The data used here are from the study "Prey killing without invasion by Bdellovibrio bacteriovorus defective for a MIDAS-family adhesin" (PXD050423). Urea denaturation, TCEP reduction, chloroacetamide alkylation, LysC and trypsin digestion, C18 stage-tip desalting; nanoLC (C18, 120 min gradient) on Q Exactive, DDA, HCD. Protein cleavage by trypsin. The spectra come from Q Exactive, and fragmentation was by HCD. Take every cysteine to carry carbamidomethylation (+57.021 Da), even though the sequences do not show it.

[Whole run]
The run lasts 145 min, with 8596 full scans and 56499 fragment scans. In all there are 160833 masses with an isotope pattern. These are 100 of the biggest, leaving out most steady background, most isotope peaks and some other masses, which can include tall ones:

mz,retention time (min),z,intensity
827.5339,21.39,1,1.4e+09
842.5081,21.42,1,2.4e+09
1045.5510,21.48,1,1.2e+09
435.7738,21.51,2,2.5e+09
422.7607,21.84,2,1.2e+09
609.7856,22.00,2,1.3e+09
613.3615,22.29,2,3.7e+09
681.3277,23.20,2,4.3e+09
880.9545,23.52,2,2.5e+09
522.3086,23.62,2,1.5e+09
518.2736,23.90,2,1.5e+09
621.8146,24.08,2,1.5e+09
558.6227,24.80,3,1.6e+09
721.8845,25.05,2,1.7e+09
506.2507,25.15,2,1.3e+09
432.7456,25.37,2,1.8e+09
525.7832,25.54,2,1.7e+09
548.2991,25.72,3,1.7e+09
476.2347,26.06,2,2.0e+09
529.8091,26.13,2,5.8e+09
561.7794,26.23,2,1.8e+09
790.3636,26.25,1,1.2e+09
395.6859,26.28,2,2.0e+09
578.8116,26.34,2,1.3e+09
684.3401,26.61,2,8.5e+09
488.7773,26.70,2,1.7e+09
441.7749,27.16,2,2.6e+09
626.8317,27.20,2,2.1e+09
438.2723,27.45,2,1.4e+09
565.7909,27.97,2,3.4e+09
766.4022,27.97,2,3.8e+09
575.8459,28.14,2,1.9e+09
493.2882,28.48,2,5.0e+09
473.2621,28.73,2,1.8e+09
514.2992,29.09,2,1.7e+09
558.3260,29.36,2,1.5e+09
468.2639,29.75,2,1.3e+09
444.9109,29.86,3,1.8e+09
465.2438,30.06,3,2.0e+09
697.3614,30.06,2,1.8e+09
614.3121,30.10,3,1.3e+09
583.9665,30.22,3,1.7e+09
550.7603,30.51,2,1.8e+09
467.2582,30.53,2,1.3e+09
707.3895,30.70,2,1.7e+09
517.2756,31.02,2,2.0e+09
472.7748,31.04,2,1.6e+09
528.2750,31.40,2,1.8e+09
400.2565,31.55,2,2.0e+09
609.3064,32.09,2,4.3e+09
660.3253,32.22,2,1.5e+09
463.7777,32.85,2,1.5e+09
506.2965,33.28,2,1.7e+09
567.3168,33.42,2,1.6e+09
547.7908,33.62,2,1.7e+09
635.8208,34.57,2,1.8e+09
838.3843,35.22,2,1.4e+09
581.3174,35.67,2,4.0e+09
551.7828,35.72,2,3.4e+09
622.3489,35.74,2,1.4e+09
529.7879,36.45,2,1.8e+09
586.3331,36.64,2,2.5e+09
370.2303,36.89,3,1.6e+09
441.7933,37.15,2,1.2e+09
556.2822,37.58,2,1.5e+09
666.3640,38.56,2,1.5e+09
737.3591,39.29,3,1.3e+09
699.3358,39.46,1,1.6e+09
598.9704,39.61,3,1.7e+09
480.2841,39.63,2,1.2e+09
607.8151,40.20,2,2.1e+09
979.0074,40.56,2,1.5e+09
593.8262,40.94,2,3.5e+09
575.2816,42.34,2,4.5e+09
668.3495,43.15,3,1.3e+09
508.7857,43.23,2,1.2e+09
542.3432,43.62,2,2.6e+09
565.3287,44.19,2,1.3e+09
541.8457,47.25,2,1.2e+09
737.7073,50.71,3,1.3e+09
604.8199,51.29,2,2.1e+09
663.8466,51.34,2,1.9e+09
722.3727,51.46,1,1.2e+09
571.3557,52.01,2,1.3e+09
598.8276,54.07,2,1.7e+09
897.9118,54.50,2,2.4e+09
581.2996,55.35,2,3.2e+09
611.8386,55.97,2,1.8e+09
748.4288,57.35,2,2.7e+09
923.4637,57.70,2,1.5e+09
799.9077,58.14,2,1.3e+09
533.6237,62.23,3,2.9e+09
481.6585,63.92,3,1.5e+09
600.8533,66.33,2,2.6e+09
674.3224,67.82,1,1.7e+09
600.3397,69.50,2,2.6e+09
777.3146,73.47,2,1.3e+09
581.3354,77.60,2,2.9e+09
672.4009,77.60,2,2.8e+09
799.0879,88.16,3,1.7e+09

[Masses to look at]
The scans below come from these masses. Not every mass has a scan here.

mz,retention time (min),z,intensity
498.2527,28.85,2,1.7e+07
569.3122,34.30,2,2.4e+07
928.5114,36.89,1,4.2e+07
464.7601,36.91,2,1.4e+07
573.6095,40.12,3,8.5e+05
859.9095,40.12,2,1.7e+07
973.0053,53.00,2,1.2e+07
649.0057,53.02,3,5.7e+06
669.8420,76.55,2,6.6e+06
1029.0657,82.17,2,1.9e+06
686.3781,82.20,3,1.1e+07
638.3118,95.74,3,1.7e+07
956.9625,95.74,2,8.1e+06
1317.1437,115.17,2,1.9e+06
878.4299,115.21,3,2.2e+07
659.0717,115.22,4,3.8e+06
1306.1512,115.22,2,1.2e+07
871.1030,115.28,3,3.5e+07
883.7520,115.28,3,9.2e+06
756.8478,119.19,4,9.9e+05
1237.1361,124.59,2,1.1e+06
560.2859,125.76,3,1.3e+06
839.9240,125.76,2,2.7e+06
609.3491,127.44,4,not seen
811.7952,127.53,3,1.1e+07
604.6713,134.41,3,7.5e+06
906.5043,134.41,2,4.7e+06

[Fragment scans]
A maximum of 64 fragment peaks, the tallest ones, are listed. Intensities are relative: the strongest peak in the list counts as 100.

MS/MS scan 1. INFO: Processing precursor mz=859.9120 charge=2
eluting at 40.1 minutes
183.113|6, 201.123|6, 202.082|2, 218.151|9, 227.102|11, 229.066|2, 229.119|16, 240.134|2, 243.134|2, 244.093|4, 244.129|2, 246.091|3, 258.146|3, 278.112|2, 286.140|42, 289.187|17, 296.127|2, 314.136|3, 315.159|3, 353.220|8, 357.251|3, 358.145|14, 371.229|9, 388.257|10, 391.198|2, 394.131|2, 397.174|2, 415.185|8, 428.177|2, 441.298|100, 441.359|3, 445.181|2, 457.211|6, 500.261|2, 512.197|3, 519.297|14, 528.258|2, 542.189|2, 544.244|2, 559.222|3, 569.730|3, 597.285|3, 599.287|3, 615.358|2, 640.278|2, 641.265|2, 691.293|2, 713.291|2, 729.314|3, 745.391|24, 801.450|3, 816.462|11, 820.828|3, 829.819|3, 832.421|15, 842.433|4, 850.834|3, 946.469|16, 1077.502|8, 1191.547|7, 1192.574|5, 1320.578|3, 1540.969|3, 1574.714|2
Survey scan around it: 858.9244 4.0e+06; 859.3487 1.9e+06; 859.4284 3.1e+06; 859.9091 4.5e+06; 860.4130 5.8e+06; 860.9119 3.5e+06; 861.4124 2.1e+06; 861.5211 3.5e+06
Leading candidate: IDGLENMNSPEMVAAK
Confidence: high, 99%
Other contenders: none
Peaks accounted for: y2+ (218.151), y3+ (289.187), y4+ (388.257), y5+ (519.297), y7+ (745.391), y8+ (832.421), y9+ (946.469), y10+ (1077.502), y11+ (1191.547), b2+ (229.119), b3+ (286.140), y4-NH3+ (371.229), a2+ (201.123), a3+ (258.146), int(NS) (202.082), int(PE) (227.102), int(LE) (243.134), int(EN) (244.093), int(NM) (246.091), int(SPE-H2O) (296.127), int(SPE) (314.136), int(PEM) (358.145), int(DGLE) (415.185), int(NSPE) (428.177), int(PEMV) (457.211), int(PEMVAA) (599.287)

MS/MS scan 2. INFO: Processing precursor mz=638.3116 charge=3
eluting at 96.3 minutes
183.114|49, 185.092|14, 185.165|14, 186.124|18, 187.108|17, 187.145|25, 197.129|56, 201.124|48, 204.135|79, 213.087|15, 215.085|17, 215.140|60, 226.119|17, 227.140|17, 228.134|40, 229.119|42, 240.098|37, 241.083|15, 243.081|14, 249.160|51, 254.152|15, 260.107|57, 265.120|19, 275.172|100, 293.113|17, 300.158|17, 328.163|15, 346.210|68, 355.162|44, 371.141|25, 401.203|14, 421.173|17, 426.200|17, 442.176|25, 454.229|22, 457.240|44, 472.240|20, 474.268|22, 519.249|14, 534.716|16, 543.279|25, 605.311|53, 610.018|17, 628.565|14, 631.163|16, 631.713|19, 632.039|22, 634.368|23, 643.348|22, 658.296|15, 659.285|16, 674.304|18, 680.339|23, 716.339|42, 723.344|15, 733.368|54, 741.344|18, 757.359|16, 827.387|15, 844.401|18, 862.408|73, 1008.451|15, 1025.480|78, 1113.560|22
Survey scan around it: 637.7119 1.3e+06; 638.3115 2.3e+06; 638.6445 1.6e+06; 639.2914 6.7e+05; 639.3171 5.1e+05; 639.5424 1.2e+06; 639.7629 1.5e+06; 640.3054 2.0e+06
Leading candidate: TAVEAAMTLYEQMQAAGK
Confidence: high, 99%
Other contenders: none
Peaks accounted for: y2+ (204.135), y3+ (275.172), y4+ (346.210), y5+ (474.268), y6+ (605.311), y7+ (733.368), y8+ (862.408), y9+ (1025.480), b4+ (401.203), b5+ (472.240), b6+ (543.279), y2-H2O+ (186.124), y2-NH3+ (187.108), y5-NH3+ (457.240), y7-NH3+ (716.339), y8-H2O+ (844.401), y9-NH3+ (1008.451), b3-H2O+ (254.152), b5-H2O+ (454.229), b8-H2O+ (757.359), int(TL-CO) (187.145), int(TL-H2O) (197.129), int(VE-CO) (201.124), int(TL) (215.140), int(VE) (229.119), int(QM) (260.107), int(YE-CO) (265.120), int(YE) (293.113), int(AVE) (300.158), int(QAAG) (328.163), int(YEQ) (421.173)

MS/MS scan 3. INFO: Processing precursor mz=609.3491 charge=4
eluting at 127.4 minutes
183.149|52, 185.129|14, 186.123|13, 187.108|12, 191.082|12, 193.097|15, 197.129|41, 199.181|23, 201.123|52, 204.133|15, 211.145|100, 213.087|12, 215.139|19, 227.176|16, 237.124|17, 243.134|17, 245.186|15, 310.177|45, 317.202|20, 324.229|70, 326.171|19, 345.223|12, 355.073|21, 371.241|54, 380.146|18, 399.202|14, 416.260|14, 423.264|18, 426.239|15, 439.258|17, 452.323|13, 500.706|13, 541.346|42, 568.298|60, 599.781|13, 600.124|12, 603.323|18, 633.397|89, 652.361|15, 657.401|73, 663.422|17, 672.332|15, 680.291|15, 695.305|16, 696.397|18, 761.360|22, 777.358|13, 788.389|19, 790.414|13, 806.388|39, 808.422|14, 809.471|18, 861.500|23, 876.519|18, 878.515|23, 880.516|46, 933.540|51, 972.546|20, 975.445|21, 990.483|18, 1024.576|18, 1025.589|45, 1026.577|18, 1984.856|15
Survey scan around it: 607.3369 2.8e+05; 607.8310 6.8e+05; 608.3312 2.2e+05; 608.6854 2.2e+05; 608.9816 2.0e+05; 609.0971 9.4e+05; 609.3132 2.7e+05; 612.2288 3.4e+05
Leading candidate: AIKPLIEDIPAFTYDLPLLYK with an M+1 precursor
Confidence: fairly high, 90%
Other contenders: none
Peaks accounted for: y2+ (310.177), y3+ (423.264), y5+ (633.397), y5++ (317.202), y8+ (1024.576), b2+ (185.129), b8+ (880.516), b4-NH3++ (197.129), b13-H2O++ (696.397)

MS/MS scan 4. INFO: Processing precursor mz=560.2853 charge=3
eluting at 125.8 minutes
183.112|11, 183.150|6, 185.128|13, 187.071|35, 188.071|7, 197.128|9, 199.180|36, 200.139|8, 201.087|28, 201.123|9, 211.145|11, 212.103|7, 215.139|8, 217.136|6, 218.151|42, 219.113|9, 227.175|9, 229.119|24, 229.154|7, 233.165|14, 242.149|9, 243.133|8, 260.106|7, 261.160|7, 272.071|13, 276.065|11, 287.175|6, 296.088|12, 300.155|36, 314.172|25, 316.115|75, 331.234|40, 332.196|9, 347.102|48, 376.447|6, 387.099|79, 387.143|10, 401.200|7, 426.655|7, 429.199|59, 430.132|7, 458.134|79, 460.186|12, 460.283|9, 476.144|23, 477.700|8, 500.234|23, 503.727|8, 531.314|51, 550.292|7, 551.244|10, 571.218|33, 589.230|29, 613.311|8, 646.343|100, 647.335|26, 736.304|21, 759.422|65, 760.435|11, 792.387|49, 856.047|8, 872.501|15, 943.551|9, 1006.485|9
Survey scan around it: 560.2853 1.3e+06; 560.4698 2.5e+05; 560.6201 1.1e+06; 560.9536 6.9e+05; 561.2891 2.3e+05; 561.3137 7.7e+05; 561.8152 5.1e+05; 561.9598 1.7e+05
Leading candidate: ECDALFALLDAELAK
Confidence: high, 99%
Other contenders: none
Peaks accounted for: y2+ (218.151), y3+ (331.234), y4+ (460.283), y5+ (531.314), y6+ (646.343), y7+ (759.422), y8+ (872.501), y9+ (943.551), b4+ (476.144), b5+ (589.230), b6+ (736.304), y2-H2O+ (200.139), y2-NH3+ (201.123), b2-H2O+ (272.071), b3-H2O+ (387.099), b4-H2O+ (458.134), b5-H2O+ (571.218), int(AL) (185.128), int(DA) (187.071), int(LL-CO) (199.180), int(AE) (201.087), int(EL-CO) (215.139), int(FA) (219.113), int(LL) (227.175), int(LD) (229.119), int(LF-CO) (233.165), int(EL) (243.133), int(LF) (261.160), int(CD) (276.065), int(DAL) (300.155), int(AEL) (314.172), int(DAE) (316.115), int(ALF) (332.196), int(CDA) (347.102), int(LDAE) (429.199), int(CDAL) (460.186)

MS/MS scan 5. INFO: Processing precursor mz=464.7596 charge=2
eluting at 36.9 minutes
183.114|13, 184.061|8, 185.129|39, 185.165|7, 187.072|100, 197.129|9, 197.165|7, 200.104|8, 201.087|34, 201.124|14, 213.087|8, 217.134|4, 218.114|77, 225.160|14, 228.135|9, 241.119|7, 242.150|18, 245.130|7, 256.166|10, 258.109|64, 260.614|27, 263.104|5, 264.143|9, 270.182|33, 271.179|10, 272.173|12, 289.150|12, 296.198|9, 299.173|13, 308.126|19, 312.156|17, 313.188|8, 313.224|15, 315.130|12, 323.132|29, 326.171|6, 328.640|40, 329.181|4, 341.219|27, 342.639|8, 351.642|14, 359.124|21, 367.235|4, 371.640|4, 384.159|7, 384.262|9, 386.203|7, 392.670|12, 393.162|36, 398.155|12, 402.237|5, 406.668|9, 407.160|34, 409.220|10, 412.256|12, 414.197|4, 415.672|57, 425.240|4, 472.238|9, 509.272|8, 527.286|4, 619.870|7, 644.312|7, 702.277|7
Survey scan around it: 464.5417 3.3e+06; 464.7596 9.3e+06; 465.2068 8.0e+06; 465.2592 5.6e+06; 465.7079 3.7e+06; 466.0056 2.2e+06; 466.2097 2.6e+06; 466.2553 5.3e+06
Leading candidate: GEAIGVIAAQ
Confidence: high, 99%
Other contenders: none
Peaks accounted for: y2+ (218.114), y3+ (289.150), y4+ (402.237), b2+ (187.072), b3+ (258.109), b6+ (527.286), y2-H2O+ (200.104), y2-NH3+ (201.087), b6-H2O+ (509.272), int(AIG) (242.150), int(IAA) (256.166), int(IGV) (270.182), int(AIGV) (341.219)

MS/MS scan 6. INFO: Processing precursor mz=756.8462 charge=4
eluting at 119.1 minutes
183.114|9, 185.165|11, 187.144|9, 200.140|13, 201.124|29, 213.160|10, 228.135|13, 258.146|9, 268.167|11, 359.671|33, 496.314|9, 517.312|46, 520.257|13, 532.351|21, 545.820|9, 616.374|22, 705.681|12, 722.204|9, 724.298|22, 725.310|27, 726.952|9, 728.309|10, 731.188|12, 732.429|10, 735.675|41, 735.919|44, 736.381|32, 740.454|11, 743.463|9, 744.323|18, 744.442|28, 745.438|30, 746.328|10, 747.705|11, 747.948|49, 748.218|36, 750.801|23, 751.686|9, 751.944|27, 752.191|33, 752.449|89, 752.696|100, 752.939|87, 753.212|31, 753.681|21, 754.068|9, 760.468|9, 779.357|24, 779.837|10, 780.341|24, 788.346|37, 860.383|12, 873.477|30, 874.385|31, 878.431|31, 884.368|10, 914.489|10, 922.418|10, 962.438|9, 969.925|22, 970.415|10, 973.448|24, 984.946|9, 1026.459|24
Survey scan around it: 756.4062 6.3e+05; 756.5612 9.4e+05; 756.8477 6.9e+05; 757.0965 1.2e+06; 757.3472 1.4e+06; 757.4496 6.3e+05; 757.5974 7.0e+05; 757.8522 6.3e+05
Leading candidate: LSHTCFQVLAYEPYLELCEIMNQK, carrying a calcium ion in place of two protons (+37.947 Da) at an undetermined site
Confidence: low, 40%
Other contenders: none
Peaks accounted for: y4+ (520.257), y7+ (922.418), y15++ (969.925), y16++ (1026.459), b2+ (201.124), b6+ (746.328), b7+ (874.385), b8+ (973.448), b12++ (744.323), y2-NH3+ (258.146), b2-H2O+ (183.114), b6-H2O+ (728.309)

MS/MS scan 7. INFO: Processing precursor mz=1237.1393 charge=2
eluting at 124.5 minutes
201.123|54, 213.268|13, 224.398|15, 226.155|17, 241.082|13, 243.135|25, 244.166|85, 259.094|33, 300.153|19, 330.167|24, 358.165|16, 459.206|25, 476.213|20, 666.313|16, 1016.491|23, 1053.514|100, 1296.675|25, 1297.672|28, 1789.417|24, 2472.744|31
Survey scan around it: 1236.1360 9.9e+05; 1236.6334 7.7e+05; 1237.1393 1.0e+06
Leading candidate: EISEALKAKGIDM[Oxidation]LDAPVSGGEPK with an M+2 precursor
Confidence: low, 60%
Other contenders: none
Peaks accounted for: y2+ (244.166), y13++ (666.313), b2+ (243.135), b3+ (330.167), b4+ (459.206), y2-H2O+ (226.155)

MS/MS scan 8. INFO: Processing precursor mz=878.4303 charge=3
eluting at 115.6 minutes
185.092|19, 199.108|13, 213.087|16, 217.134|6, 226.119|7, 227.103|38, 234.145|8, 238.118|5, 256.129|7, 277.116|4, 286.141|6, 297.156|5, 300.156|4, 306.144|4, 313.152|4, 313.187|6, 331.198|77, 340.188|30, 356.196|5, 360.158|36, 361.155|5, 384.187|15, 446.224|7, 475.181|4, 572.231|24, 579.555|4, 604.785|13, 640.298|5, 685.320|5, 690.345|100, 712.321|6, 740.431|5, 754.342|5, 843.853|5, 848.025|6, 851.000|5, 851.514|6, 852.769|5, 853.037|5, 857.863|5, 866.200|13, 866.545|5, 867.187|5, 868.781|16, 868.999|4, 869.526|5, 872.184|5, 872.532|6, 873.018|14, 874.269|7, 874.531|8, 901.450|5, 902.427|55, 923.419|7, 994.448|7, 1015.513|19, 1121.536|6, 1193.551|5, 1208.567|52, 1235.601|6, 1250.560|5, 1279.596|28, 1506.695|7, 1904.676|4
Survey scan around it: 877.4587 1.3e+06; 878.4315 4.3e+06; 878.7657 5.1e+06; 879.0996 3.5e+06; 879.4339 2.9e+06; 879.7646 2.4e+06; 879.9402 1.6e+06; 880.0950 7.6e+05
Leading candidate: SPAGAIQFEAVDAPEIIPDPFDPSK with a sodium ion in place of a proton (+21.982 Da); the site is not settled
Confidence: fairly high, 90%
Other contenders: none
Peaks accounted for: y2+ (234.145), y3+ (331.198), y4+ (446.224), y6+ (690.345), y8+ (902.427), y9+ (1015.513), b2+ (185.092), b3+ (256.129), b4+ (313.152), b5+ (384.187), b9+ (923.419), b12+ (1208.567), b13+ (1279.596), y3-H2O+ (313.187), b3-H2O+ (238.118), a5+ (356.196), int(PE-CO) (199.108), int(PD) (213.087), int(PAG) (226.119), int(PE) (227.103), int(AVD) (286.141), int(PAGA) (297.156), int(PEI) (340.188), int(DPF) (360.158), int(DPFD) (475.181), int(PDPFD) (572.231)

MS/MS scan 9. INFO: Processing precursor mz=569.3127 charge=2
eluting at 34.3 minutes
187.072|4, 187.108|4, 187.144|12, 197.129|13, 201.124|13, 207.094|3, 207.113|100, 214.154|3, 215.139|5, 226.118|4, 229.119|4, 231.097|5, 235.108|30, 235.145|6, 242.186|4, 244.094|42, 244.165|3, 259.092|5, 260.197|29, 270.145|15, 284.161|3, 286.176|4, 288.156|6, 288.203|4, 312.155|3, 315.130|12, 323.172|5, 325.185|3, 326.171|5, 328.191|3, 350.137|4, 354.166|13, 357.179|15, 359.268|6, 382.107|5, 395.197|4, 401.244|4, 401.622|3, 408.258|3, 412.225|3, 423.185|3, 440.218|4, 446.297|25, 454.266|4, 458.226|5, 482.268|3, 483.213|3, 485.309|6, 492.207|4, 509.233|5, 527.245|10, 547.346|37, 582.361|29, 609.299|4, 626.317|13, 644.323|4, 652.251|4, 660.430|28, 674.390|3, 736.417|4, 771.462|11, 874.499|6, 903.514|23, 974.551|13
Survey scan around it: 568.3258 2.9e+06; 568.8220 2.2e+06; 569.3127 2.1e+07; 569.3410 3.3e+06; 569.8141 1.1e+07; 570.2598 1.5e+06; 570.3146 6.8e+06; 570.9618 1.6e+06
Leading candidate: YADQITSVLK
Confidence: high, 99%
Other contenders: none
Peaks accounted for: y2+ (260.197), y3+ (359.268), y4+ (446.297), y5+ (547.346), y6+ (660.430), y8+ (903.514), y9+ (974.551), b2+ (235.108), b3+ (350.137), y2-H2O+ (242.186), y7-NH3+ (771.462), a2+ (207.113), int(AD) (187.072), int(SV) (187.108), int(IT-CO) (187.144), int(IT-H2O) (197.129), int(IT) (215.139), int(DQ) (244.094), int(TSV-H2O) (270.145), int(TSV) (288.156), int(ADQ) (315.130), int(DQI) (357.179), int(DQIT) (458.226)

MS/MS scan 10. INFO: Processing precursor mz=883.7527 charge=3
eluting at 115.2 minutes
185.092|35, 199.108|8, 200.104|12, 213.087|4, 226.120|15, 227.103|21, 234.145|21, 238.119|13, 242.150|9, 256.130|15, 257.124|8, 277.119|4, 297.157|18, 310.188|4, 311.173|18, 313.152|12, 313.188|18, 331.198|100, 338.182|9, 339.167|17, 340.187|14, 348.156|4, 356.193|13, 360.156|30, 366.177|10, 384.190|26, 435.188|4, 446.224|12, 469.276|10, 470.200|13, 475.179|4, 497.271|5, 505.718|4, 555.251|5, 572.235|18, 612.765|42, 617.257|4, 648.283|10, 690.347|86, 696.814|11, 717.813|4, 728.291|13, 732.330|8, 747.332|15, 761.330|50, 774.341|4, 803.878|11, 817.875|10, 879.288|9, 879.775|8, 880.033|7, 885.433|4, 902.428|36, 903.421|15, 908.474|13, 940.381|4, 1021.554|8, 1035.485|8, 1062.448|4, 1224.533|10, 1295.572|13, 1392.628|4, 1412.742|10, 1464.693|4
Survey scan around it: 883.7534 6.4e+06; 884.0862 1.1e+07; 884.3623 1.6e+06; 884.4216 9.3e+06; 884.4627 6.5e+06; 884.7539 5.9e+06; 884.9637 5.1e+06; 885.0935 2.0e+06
Leading candidate: no reliable match

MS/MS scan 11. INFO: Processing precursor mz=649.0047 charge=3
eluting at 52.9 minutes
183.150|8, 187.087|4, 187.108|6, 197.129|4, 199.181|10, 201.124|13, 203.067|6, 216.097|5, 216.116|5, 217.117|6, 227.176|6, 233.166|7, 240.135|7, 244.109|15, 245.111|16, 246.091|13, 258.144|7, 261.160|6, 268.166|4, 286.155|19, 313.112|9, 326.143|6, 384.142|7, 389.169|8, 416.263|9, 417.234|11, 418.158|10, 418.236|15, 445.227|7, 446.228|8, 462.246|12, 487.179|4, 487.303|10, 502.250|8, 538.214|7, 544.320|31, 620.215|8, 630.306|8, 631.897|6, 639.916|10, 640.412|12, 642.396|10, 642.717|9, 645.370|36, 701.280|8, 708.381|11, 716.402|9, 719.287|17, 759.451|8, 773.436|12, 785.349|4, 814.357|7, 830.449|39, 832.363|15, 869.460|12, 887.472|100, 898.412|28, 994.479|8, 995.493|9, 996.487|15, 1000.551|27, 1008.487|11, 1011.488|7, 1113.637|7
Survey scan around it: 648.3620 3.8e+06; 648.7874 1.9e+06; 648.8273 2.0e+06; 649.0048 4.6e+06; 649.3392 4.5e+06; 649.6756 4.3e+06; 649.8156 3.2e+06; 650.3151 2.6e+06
Leading candidate: DSQSSDVIIIGGGATGAGIAR
Confidence: high, 99%
Other contenders: none
Peaks accounted for: y4+ (416.263), y5+ (487.303), y6+ (544.320), y7+ (645.370), y8+ (716.402), y9+ (773.436), y10+ (830.449), y11+ (887.472), y12+ (1000.551), y13+ (1113.637), b2+ (203.067), b4+ (418.158), b6+ (620.215), b7+ (719.287), b8+ (832.363), y11-H2O+ (869.460), b3-H2O+ (313.112), b5-H2O+ (487.179), b7-H2O+ (701.280), b8-H2O+ (814.357), int(II-CO) (199.181), int(SQ) (216.097), int(II) (227.176), int(SSDV) (389.169)

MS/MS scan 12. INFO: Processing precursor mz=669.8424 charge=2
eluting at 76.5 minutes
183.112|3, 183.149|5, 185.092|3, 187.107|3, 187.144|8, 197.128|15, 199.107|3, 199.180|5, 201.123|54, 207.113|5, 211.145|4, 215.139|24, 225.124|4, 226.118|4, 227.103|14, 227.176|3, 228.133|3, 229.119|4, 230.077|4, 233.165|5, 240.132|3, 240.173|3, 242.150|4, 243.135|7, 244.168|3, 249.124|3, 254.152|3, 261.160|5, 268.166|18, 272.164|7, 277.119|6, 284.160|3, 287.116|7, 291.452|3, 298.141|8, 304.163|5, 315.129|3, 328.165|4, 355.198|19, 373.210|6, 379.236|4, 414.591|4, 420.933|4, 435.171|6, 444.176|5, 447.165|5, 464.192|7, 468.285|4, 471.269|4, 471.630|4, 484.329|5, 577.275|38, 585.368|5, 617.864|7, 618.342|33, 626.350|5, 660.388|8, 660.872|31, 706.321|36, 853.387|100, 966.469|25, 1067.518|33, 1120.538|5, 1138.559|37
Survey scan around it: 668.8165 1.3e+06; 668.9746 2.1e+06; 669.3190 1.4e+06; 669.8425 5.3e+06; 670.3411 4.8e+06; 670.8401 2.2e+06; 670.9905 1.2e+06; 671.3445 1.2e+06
Leading candidate: SIATLFELCER
Confidence: high, 99%
Other contenders: none
Peaks accounted for: y2+ (304.163), y3+ (464.192), y4+ (577.275), y5+ (706.321), y6+ (853.387), y7+ (966.469), y8+ (1067.518), y9+ (1138.559), b2+ (201.123), b3+ (272.164), b4+ (373.210), y3-NH3+ (447.165), y9-H2O+ (1120.538), b2-H2O+ (183.112), b3-H2O+ (254.152), b4-H2O+ (355.198), b5-H2O+ (468.285), a3+ (244.168), int(TL-CO) (187.144), int(TL-H2O) (197.128), int(TL) (215.139), int(EL-H2O) (225.124), int(LF-CO) (233.165), int(EL) (243.135), int(FE-CO) (249.124), int(LF) (261.160), int(FE) (277.119)

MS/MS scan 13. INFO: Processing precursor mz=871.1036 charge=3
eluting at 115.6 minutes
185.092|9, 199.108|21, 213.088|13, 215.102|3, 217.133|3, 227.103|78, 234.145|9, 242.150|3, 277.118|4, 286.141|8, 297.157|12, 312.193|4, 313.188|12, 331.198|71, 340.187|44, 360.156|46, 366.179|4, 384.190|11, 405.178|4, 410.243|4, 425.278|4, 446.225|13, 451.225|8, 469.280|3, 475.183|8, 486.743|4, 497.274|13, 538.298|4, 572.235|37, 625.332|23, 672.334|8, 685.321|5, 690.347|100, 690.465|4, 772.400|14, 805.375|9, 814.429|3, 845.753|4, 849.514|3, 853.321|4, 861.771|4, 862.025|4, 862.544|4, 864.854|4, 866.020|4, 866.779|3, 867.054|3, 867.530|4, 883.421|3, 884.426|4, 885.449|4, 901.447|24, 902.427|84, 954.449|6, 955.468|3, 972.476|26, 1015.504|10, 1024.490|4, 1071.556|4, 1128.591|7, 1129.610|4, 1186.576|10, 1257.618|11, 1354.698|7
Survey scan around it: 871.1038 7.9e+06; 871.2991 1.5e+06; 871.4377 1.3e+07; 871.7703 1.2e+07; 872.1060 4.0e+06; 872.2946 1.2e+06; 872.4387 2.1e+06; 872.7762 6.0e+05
Compared with scan 8, the neutral mass is about 21.98 Da lighter. The peaks in common include scan 8's b2+, b5+, y2+, y3+, y4+, y6+, y8+ and y9+. Moved by the same mass: scan 8's b9+ to 901.447, b12+ to 1186.576, b13+ to 1257.618.
Leading candidate: SPAGAIQFEAVDAPEIIPDPFDPSK
Confidence: high, 99%
Other contenders: none
Peaks accounted for: y2+ (234.145), y3+ (331.198), y4+ (446.225), y6+ (690.347), y7+ (805.375), y8+ (902.427), y9+ (1015.504), y10+ (1128.591), y12+ (1354.698), b2+ (185.092), b5+ (384.190), b6+ (497.274), b7+ (625.332), b8+ (772.400), b9+ (901.447), b10+ (972.476), b11+ (1071.556), b12+ (1186.576), b13+ (1257.618), y3-H2O+ (313.188), y4-NH3++ (215.102), y6-H2O+ (672.334), b5-H2O+ (366.179), a6+ (469.280), int(PE-CO) (199.108), int(PD) (213.088), int(PE) (227.103), int(IQ) (242.150), int(FE) (277.118), int(AVD) (286.141), int(PAGA) (297.157), int(PEI) (340.187), int(DPF) (360.156), int(QFE) (405.178), int(PAGAI) (410.243), int(DPFD) (475.183), int(PAGAIQ) (538.298), int(PDPFD) (572.235)

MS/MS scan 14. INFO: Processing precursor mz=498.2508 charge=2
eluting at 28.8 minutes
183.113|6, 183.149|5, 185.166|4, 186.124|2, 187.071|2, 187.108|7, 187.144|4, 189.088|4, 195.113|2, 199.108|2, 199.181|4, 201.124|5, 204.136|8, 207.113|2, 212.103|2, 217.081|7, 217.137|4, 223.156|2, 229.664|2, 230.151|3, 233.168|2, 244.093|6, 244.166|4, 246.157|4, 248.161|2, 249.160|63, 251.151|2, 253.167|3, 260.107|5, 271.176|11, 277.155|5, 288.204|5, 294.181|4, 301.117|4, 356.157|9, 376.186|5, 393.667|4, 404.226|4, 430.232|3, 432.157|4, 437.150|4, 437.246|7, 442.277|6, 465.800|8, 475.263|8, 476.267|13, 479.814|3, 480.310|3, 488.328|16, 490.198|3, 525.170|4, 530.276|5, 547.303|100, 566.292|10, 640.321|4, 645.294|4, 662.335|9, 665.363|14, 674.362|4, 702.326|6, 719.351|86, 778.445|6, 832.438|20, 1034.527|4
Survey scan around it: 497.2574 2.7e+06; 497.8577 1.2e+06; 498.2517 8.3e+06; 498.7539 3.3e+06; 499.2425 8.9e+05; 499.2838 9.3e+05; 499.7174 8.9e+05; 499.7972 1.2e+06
Leading candidate: YLGDAGMLR
Confidence: high, 99%
Other contenders: none
Peaks accounted for: y2+ (288.204), y4+ (476.267), y5+ (547.303), y6+ (662.335), y7+ (719.351), y8+ (832.438), b2+ (277.155), y2-NH3+ (271.176), y5-NH3+ (530.276), y7-NH3+ (702.326), a2+ (249.160), int(DA) (187.071), int(GDA) (244.093), int(AGM) (260.107), int(GDAG) (301.117)

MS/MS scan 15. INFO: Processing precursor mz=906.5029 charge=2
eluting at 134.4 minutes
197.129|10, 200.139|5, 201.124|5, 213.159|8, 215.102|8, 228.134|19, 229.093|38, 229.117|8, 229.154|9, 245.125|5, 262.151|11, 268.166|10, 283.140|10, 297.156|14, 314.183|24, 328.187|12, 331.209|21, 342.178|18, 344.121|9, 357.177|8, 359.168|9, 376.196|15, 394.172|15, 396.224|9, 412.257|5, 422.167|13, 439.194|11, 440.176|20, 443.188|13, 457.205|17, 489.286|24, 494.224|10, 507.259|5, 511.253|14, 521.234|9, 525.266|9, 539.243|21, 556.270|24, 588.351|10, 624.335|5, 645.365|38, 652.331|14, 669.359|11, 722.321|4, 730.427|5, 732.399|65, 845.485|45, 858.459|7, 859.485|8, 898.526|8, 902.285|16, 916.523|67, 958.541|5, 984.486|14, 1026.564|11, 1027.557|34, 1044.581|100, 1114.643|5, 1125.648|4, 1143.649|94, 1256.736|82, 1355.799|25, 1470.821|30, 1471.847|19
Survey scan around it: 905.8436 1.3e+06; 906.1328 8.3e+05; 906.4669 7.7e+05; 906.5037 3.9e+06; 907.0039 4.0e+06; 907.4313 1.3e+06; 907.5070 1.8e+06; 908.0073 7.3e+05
Leading candidate: GGNIDVLVQALSGVLNSR
Confidence: high, 99%
Other contenders: none
Peaks accounted for: y2+ (262.151), y3+ (376.196), y5+ (588.351), y6+ (645.365), y7+ (732.399), y8+ (845.485), y9+ (916.523), y10+ (1044.581), y11+ (1143.649), y12+ (1256.736), y13+ (1355.799), y14+ (1470.821), b3+ (229.093), b4+ (342.178), b5+ (457.205), b6+ (556.270), b7+ (669.359), y2-NH3+ (245.125), y3-NH3+ (359.168), y10-H2O+ (1026.564), y10-NH3+ (1027.557), y11-H2O+ (1125.648), b5-H2O+ (439.194), b5-NH3+ (440.176), b6-NH3+ (539.243), b7-NH3+ (652.331), a4+ (314.183), int(NI-CO) (200.139), int(LS) (201.124), int(VL) (213.159), int(DV) (215.102), int(NI) (228.134), int(ID) (229.117), int(IDV) (328.187), int(LVQA) (412.257)

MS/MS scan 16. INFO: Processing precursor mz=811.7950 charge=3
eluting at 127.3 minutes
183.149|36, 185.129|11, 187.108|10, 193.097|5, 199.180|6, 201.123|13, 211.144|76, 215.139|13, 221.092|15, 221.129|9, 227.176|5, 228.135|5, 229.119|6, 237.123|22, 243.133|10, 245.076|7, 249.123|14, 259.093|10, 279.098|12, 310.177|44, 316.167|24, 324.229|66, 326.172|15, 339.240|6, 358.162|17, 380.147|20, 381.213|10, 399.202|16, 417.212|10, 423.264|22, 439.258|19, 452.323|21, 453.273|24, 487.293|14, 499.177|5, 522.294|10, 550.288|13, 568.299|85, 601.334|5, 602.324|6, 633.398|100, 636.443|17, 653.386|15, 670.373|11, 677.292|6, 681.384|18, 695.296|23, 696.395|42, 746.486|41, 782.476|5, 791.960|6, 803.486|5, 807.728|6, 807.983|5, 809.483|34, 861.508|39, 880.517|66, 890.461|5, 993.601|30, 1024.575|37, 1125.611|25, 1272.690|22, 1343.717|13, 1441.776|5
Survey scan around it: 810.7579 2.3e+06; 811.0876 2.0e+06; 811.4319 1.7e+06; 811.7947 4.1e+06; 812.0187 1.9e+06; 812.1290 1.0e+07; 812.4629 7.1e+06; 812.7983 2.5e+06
Leading candidate: AIKPLIEDIPAFTYDLPLLYK
Confidence: high, 99%
Other contenders: none
Peaks accounted for: y2+ (310.177), y3+ (423.264), y5+ (633.398), y6+ (746.486), y7+ (861.508), y8+ (1024.575), y9+ (1125.611), y10+ (1272.690), y11+ (1343.717), b2+ (185.129), b6+ (636.443), b8+ (880.517), b9+ (993.601), y15-H2O++ (890.461), b13-H2O++ (696.395), int(PAF) (316.167), int(PLI) (324.229), int(DIP) (326.172), int(IKP) (339.240), int(IED) (358.162), int(TYD) (380.147), int(PAFT) (417.212), int(DLPL) (439.258), int(IKPL) (452.323), int(PLIE) (453.273), int(PLLY) (487.293), int(PLIED) (568.299), int(PLIEDI) (681.384)

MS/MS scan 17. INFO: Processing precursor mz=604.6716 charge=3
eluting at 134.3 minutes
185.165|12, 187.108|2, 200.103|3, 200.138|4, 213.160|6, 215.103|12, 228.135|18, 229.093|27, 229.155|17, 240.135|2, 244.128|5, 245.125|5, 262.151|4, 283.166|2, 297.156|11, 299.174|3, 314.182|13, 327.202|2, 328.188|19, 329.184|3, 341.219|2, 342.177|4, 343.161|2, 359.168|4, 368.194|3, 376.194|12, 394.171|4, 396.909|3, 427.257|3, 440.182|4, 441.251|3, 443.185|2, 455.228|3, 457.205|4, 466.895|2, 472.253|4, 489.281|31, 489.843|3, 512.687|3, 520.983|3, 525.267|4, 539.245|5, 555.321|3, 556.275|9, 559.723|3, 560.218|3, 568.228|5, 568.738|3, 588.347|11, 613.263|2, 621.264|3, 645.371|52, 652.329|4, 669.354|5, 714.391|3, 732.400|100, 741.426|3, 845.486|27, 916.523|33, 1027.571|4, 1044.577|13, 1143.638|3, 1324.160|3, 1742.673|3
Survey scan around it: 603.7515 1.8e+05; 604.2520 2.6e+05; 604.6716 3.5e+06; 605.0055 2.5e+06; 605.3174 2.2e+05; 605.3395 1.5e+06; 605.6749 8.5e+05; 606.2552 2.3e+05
Same neutral mass as scan 15, at another charge and at about the same time. Recurring here: that scan's y3+, y5+, y6+, y7+, y8+, y9+, y10+ and y11+.
Leading candidate: GGNIDVLVQALSGVLNSR
Confidence: high, 99%
Other contenders: none
Peaks accounted for: y2+ (262.151), y3+ (376.194), y4+ (489.281), y5+ (588.347), y6+ (645.371), y7+ (732.400), y8+ (845.486), y9+ (916.523), y10+ (1044.577), y11+ (1143.638), b3+ (229.093), b4+ (342.177), b5+ (457.205), b6+ (556.275), b7+ (669.354), y2-NH3+ (245.125), y3-NH3+ (359.168), y4-NH3+ (472.253), y6-H2O++ (314.182), y7-H2O+ (714.391), b5-NH3+ (440.182), b6-NH3+ (539.245), b7-NH3+ (652.329), int(VL-CO) (185.165), int(DV-CO) (187.108), int(QA) (200.103), int(NI-CO) (200.138), int(VL) (213.160), int(DV) (215.103), int(NI) (228.135), int(SGV) (244.128), int(VQA) (299.174), int(VLN) (327.202), int(IDV) (328.188), int(ALSG) (329.184), int(LVQ) (341.219), int(NID) (343.161), int(DVLV) (427.257)

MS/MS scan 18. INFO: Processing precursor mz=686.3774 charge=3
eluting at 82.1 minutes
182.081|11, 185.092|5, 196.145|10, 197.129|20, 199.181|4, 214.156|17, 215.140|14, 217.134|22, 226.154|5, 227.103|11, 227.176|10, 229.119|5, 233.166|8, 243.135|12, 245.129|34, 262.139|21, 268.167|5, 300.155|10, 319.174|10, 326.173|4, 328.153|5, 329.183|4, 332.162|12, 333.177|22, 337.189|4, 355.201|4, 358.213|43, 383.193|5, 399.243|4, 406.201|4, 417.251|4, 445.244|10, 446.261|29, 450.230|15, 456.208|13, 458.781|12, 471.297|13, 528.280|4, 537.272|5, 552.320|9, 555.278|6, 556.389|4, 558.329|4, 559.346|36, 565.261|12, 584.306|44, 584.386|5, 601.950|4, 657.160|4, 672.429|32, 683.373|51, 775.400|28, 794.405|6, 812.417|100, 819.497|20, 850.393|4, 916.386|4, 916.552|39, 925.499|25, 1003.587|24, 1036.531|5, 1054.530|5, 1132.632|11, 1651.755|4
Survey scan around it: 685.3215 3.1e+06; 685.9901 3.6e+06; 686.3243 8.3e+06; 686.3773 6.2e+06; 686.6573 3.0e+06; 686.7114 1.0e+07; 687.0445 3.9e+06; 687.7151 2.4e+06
Leading candidate: KPETGAVELESPFILLADK
Confidence: high, 99%
Other contenders: none
Peaks accounted for: y2+ (262.139), y3+ (333.177), y4+ (446.261), y5+ (559.346), y6+ (672.429), y7+ (819.497), y8+ (916.552), y8++ (458.781), y9+ (1003.587), y10+ (1132.632), b2+ (226.154), b3+ (355.201), b6+ (584.306), b7+ (683.373), b8+ (812.417), b9+ (925.499), b3-H2O+ (337.189), b8-H2O+ (794.405), b10-H2O+ (1036.531), int(SP) (185.092), int(IL-CO) (199.181), int(EL-CO) (215.140), int(PF-CO) (217.134), int(PE) (227.103), int(IL) (227.176), int(VE) (229.119), int(EL) (243.135), int(PF) (245.129), int(AVE) (300.155), int(PET) (328.153), int(TGAV) (329.183), int(SPF) (332.162), int(PFI) (358.213), int(SPFI) (445.244), int(PETGA) (456.208), int(PFIL) (471.297), int(PETGAV) (555.278), int(PFILL) (584.386)

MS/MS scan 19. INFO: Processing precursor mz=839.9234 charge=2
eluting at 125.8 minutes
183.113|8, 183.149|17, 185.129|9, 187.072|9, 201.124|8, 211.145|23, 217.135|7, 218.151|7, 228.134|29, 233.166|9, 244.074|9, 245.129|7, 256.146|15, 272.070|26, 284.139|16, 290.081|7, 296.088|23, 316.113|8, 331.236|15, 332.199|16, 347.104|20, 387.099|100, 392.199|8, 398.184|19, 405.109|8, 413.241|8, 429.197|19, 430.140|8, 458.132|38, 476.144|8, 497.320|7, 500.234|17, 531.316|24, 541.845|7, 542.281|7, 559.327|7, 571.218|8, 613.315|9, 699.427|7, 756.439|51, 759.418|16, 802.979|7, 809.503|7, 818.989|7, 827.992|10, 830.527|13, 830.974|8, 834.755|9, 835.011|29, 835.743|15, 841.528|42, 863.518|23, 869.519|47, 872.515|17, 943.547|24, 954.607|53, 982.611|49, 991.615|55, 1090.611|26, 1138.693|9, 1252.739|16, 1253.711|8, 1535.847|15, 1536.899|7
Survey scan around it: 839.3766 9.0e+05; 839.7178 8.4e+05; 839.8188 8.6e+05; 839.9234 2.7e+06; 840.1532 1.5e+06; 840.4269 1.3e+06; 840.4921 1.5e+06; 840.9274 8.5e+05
Same neutral mass as scan 4, at another charge and at about the same time. Recurring here: that scan's b4+, y2+, y3+, y5+, y7+, y8+ and y9+.
Leading candidate: ECDALFALLDAELAK
Confidence: high, 99%
Other contenders: none
Peaks accounted for: y2+ (218.151), y3+ (331.236), y5+ (531.316), y7+ (759.418), y8+ (872.515), y9+ (943.547), y10+ (1090.611), b2+ (290.081), b3+ (405.109), b4+ (476.144), y2-NH3+ (201.124), b2-H2O+ (272.070), b3-H2O+ (387.099), b4-H2O+ (458.132), b5-H2O+ (571.218), int(DAE) (316.113), int(ALF) (332.199), int(CDA) (347.104), int(ALLD) (413.241), int(LDAE) (429.197)

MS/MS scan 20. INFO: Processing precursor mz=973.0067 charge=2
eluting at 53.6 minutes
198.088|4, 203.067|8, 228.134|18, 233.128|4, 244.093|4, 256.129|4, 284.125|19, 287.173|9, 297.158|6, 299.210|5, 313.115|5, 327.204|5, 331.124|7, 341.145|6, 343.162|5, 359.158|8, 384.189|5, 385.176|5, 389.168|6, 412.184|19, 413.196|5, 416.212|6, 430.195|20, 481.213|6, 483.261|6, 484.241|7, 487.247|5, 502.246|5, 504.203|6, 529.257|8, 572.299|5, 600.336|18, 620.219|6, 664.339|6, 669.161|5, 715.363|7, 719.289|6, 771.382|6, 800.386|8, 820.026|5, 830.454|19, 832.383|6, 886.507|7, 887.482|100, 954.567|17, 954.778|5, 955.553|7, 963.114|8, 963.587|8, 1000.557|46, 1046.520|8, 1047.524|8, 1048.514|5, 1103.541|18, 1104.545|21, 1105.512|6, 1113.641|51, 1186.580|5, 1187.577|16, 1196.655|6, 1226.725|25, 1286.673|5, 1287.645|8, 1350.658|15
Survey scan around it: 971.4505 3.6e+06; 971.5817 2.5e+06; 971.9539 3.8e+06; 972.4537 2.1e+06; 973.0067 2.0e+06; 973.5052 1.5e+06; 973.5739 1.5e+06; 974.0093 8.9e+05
The same neutral mass as scan 11, in a different charge state. Recurring here: that scan's b2+, b6+, b7+, y10+, y11+, y12+ and y13+.
Leading candidate: DSQSSDVIIIGGGATGAGIAR
Confidence: fairly high, 90%
Other contenders: none
Peaks accounted for: y10+ (830.454), y11+ (887.482), y12+ (1000.557), y13+ (1113.641), y14+ (1226.725), b2+ (203.067), b3+ (331.124), b6+ (620.219), b7+ (719.289), b8+ (832.383), b3-H2O+ (313.115), int(IGG) (228.134), int(SSDV) (389.168)

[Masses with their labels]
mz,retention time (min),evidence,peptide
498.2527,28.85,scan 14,YLGDAGMLR
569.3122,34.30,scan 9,YADQITSVLK
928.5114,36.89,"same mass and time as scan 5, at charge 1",GEAIGVIAAQ
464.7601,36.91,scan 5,GEAIGVIAAQ
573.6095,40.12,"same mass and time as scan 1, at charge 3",IDGLENMNSPEMVAAK
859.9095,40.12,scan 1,IDGLENMNSPEMVAAK
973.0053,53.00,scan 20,DSQSSDVIIIGGGATGAGIAR
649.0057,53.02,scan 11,DSQSSDVIIIGGGATGAGIAR
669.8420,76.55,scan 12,SIATLFELCER
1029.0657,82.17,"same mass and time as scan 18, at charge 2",KPETGAVELESPFILLADK
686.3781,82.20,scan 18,KPETGAVELESPFILLADK
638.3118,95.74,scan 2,TAVEAAMTLYEQMQAAGK
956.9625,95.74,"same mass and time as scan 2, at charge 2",TAVEAAMTLYEQMQAAGK
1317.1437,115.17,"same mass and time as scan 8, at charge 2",SPAGAIQFEAVDAPEIIPDPFDPSK + a sodium ion in place of a proton (+21.982 Da) (site open)
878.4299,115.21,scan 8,"SPAGAIQFEAVDAPEIIPDPFDPSK and a sodium ion in place of a proton (+21.982 Da), position not fixed by the fragments"
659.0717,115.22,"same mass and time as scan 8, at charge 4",SPAGAIQFEAVDAPEIIPDPFDPSK + a sodium ion in place of a proton (+21.982 Da) (site open)
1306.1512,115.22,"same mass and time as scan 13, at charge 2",SPAGAIQFEAVDAPEIIPDPFDPSK
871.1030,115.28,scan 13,SPAGAIQFEAVDAPEIIPDPFDPSK
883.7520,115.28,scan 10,unassigned
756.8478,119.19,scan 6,LSHTCFQVLAYEPYLELCEIMNQK with a calcium ion in place of two protons (+37.947 Da); the site is not settled (only a guess)
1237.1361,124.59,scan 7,EISEALKAKGIDM[Oxidation]LDAPVSGGEPK with an M+2 precursor (uncertain)
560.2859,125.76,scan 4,ECDALFALLDAELAK
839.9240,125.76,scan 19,ECDALFALLDAELAK
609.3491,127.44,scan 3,AIKPLIEDIPAFTYDLPLLYK with an M+1 precursor
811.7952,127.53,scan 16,AIKPLIEDIPAFTYDLPLLYK
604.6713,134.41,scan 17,GGNIDVLVQALSGVLNSR
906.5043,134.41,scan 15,GGNIDVLVQALSGVLNSR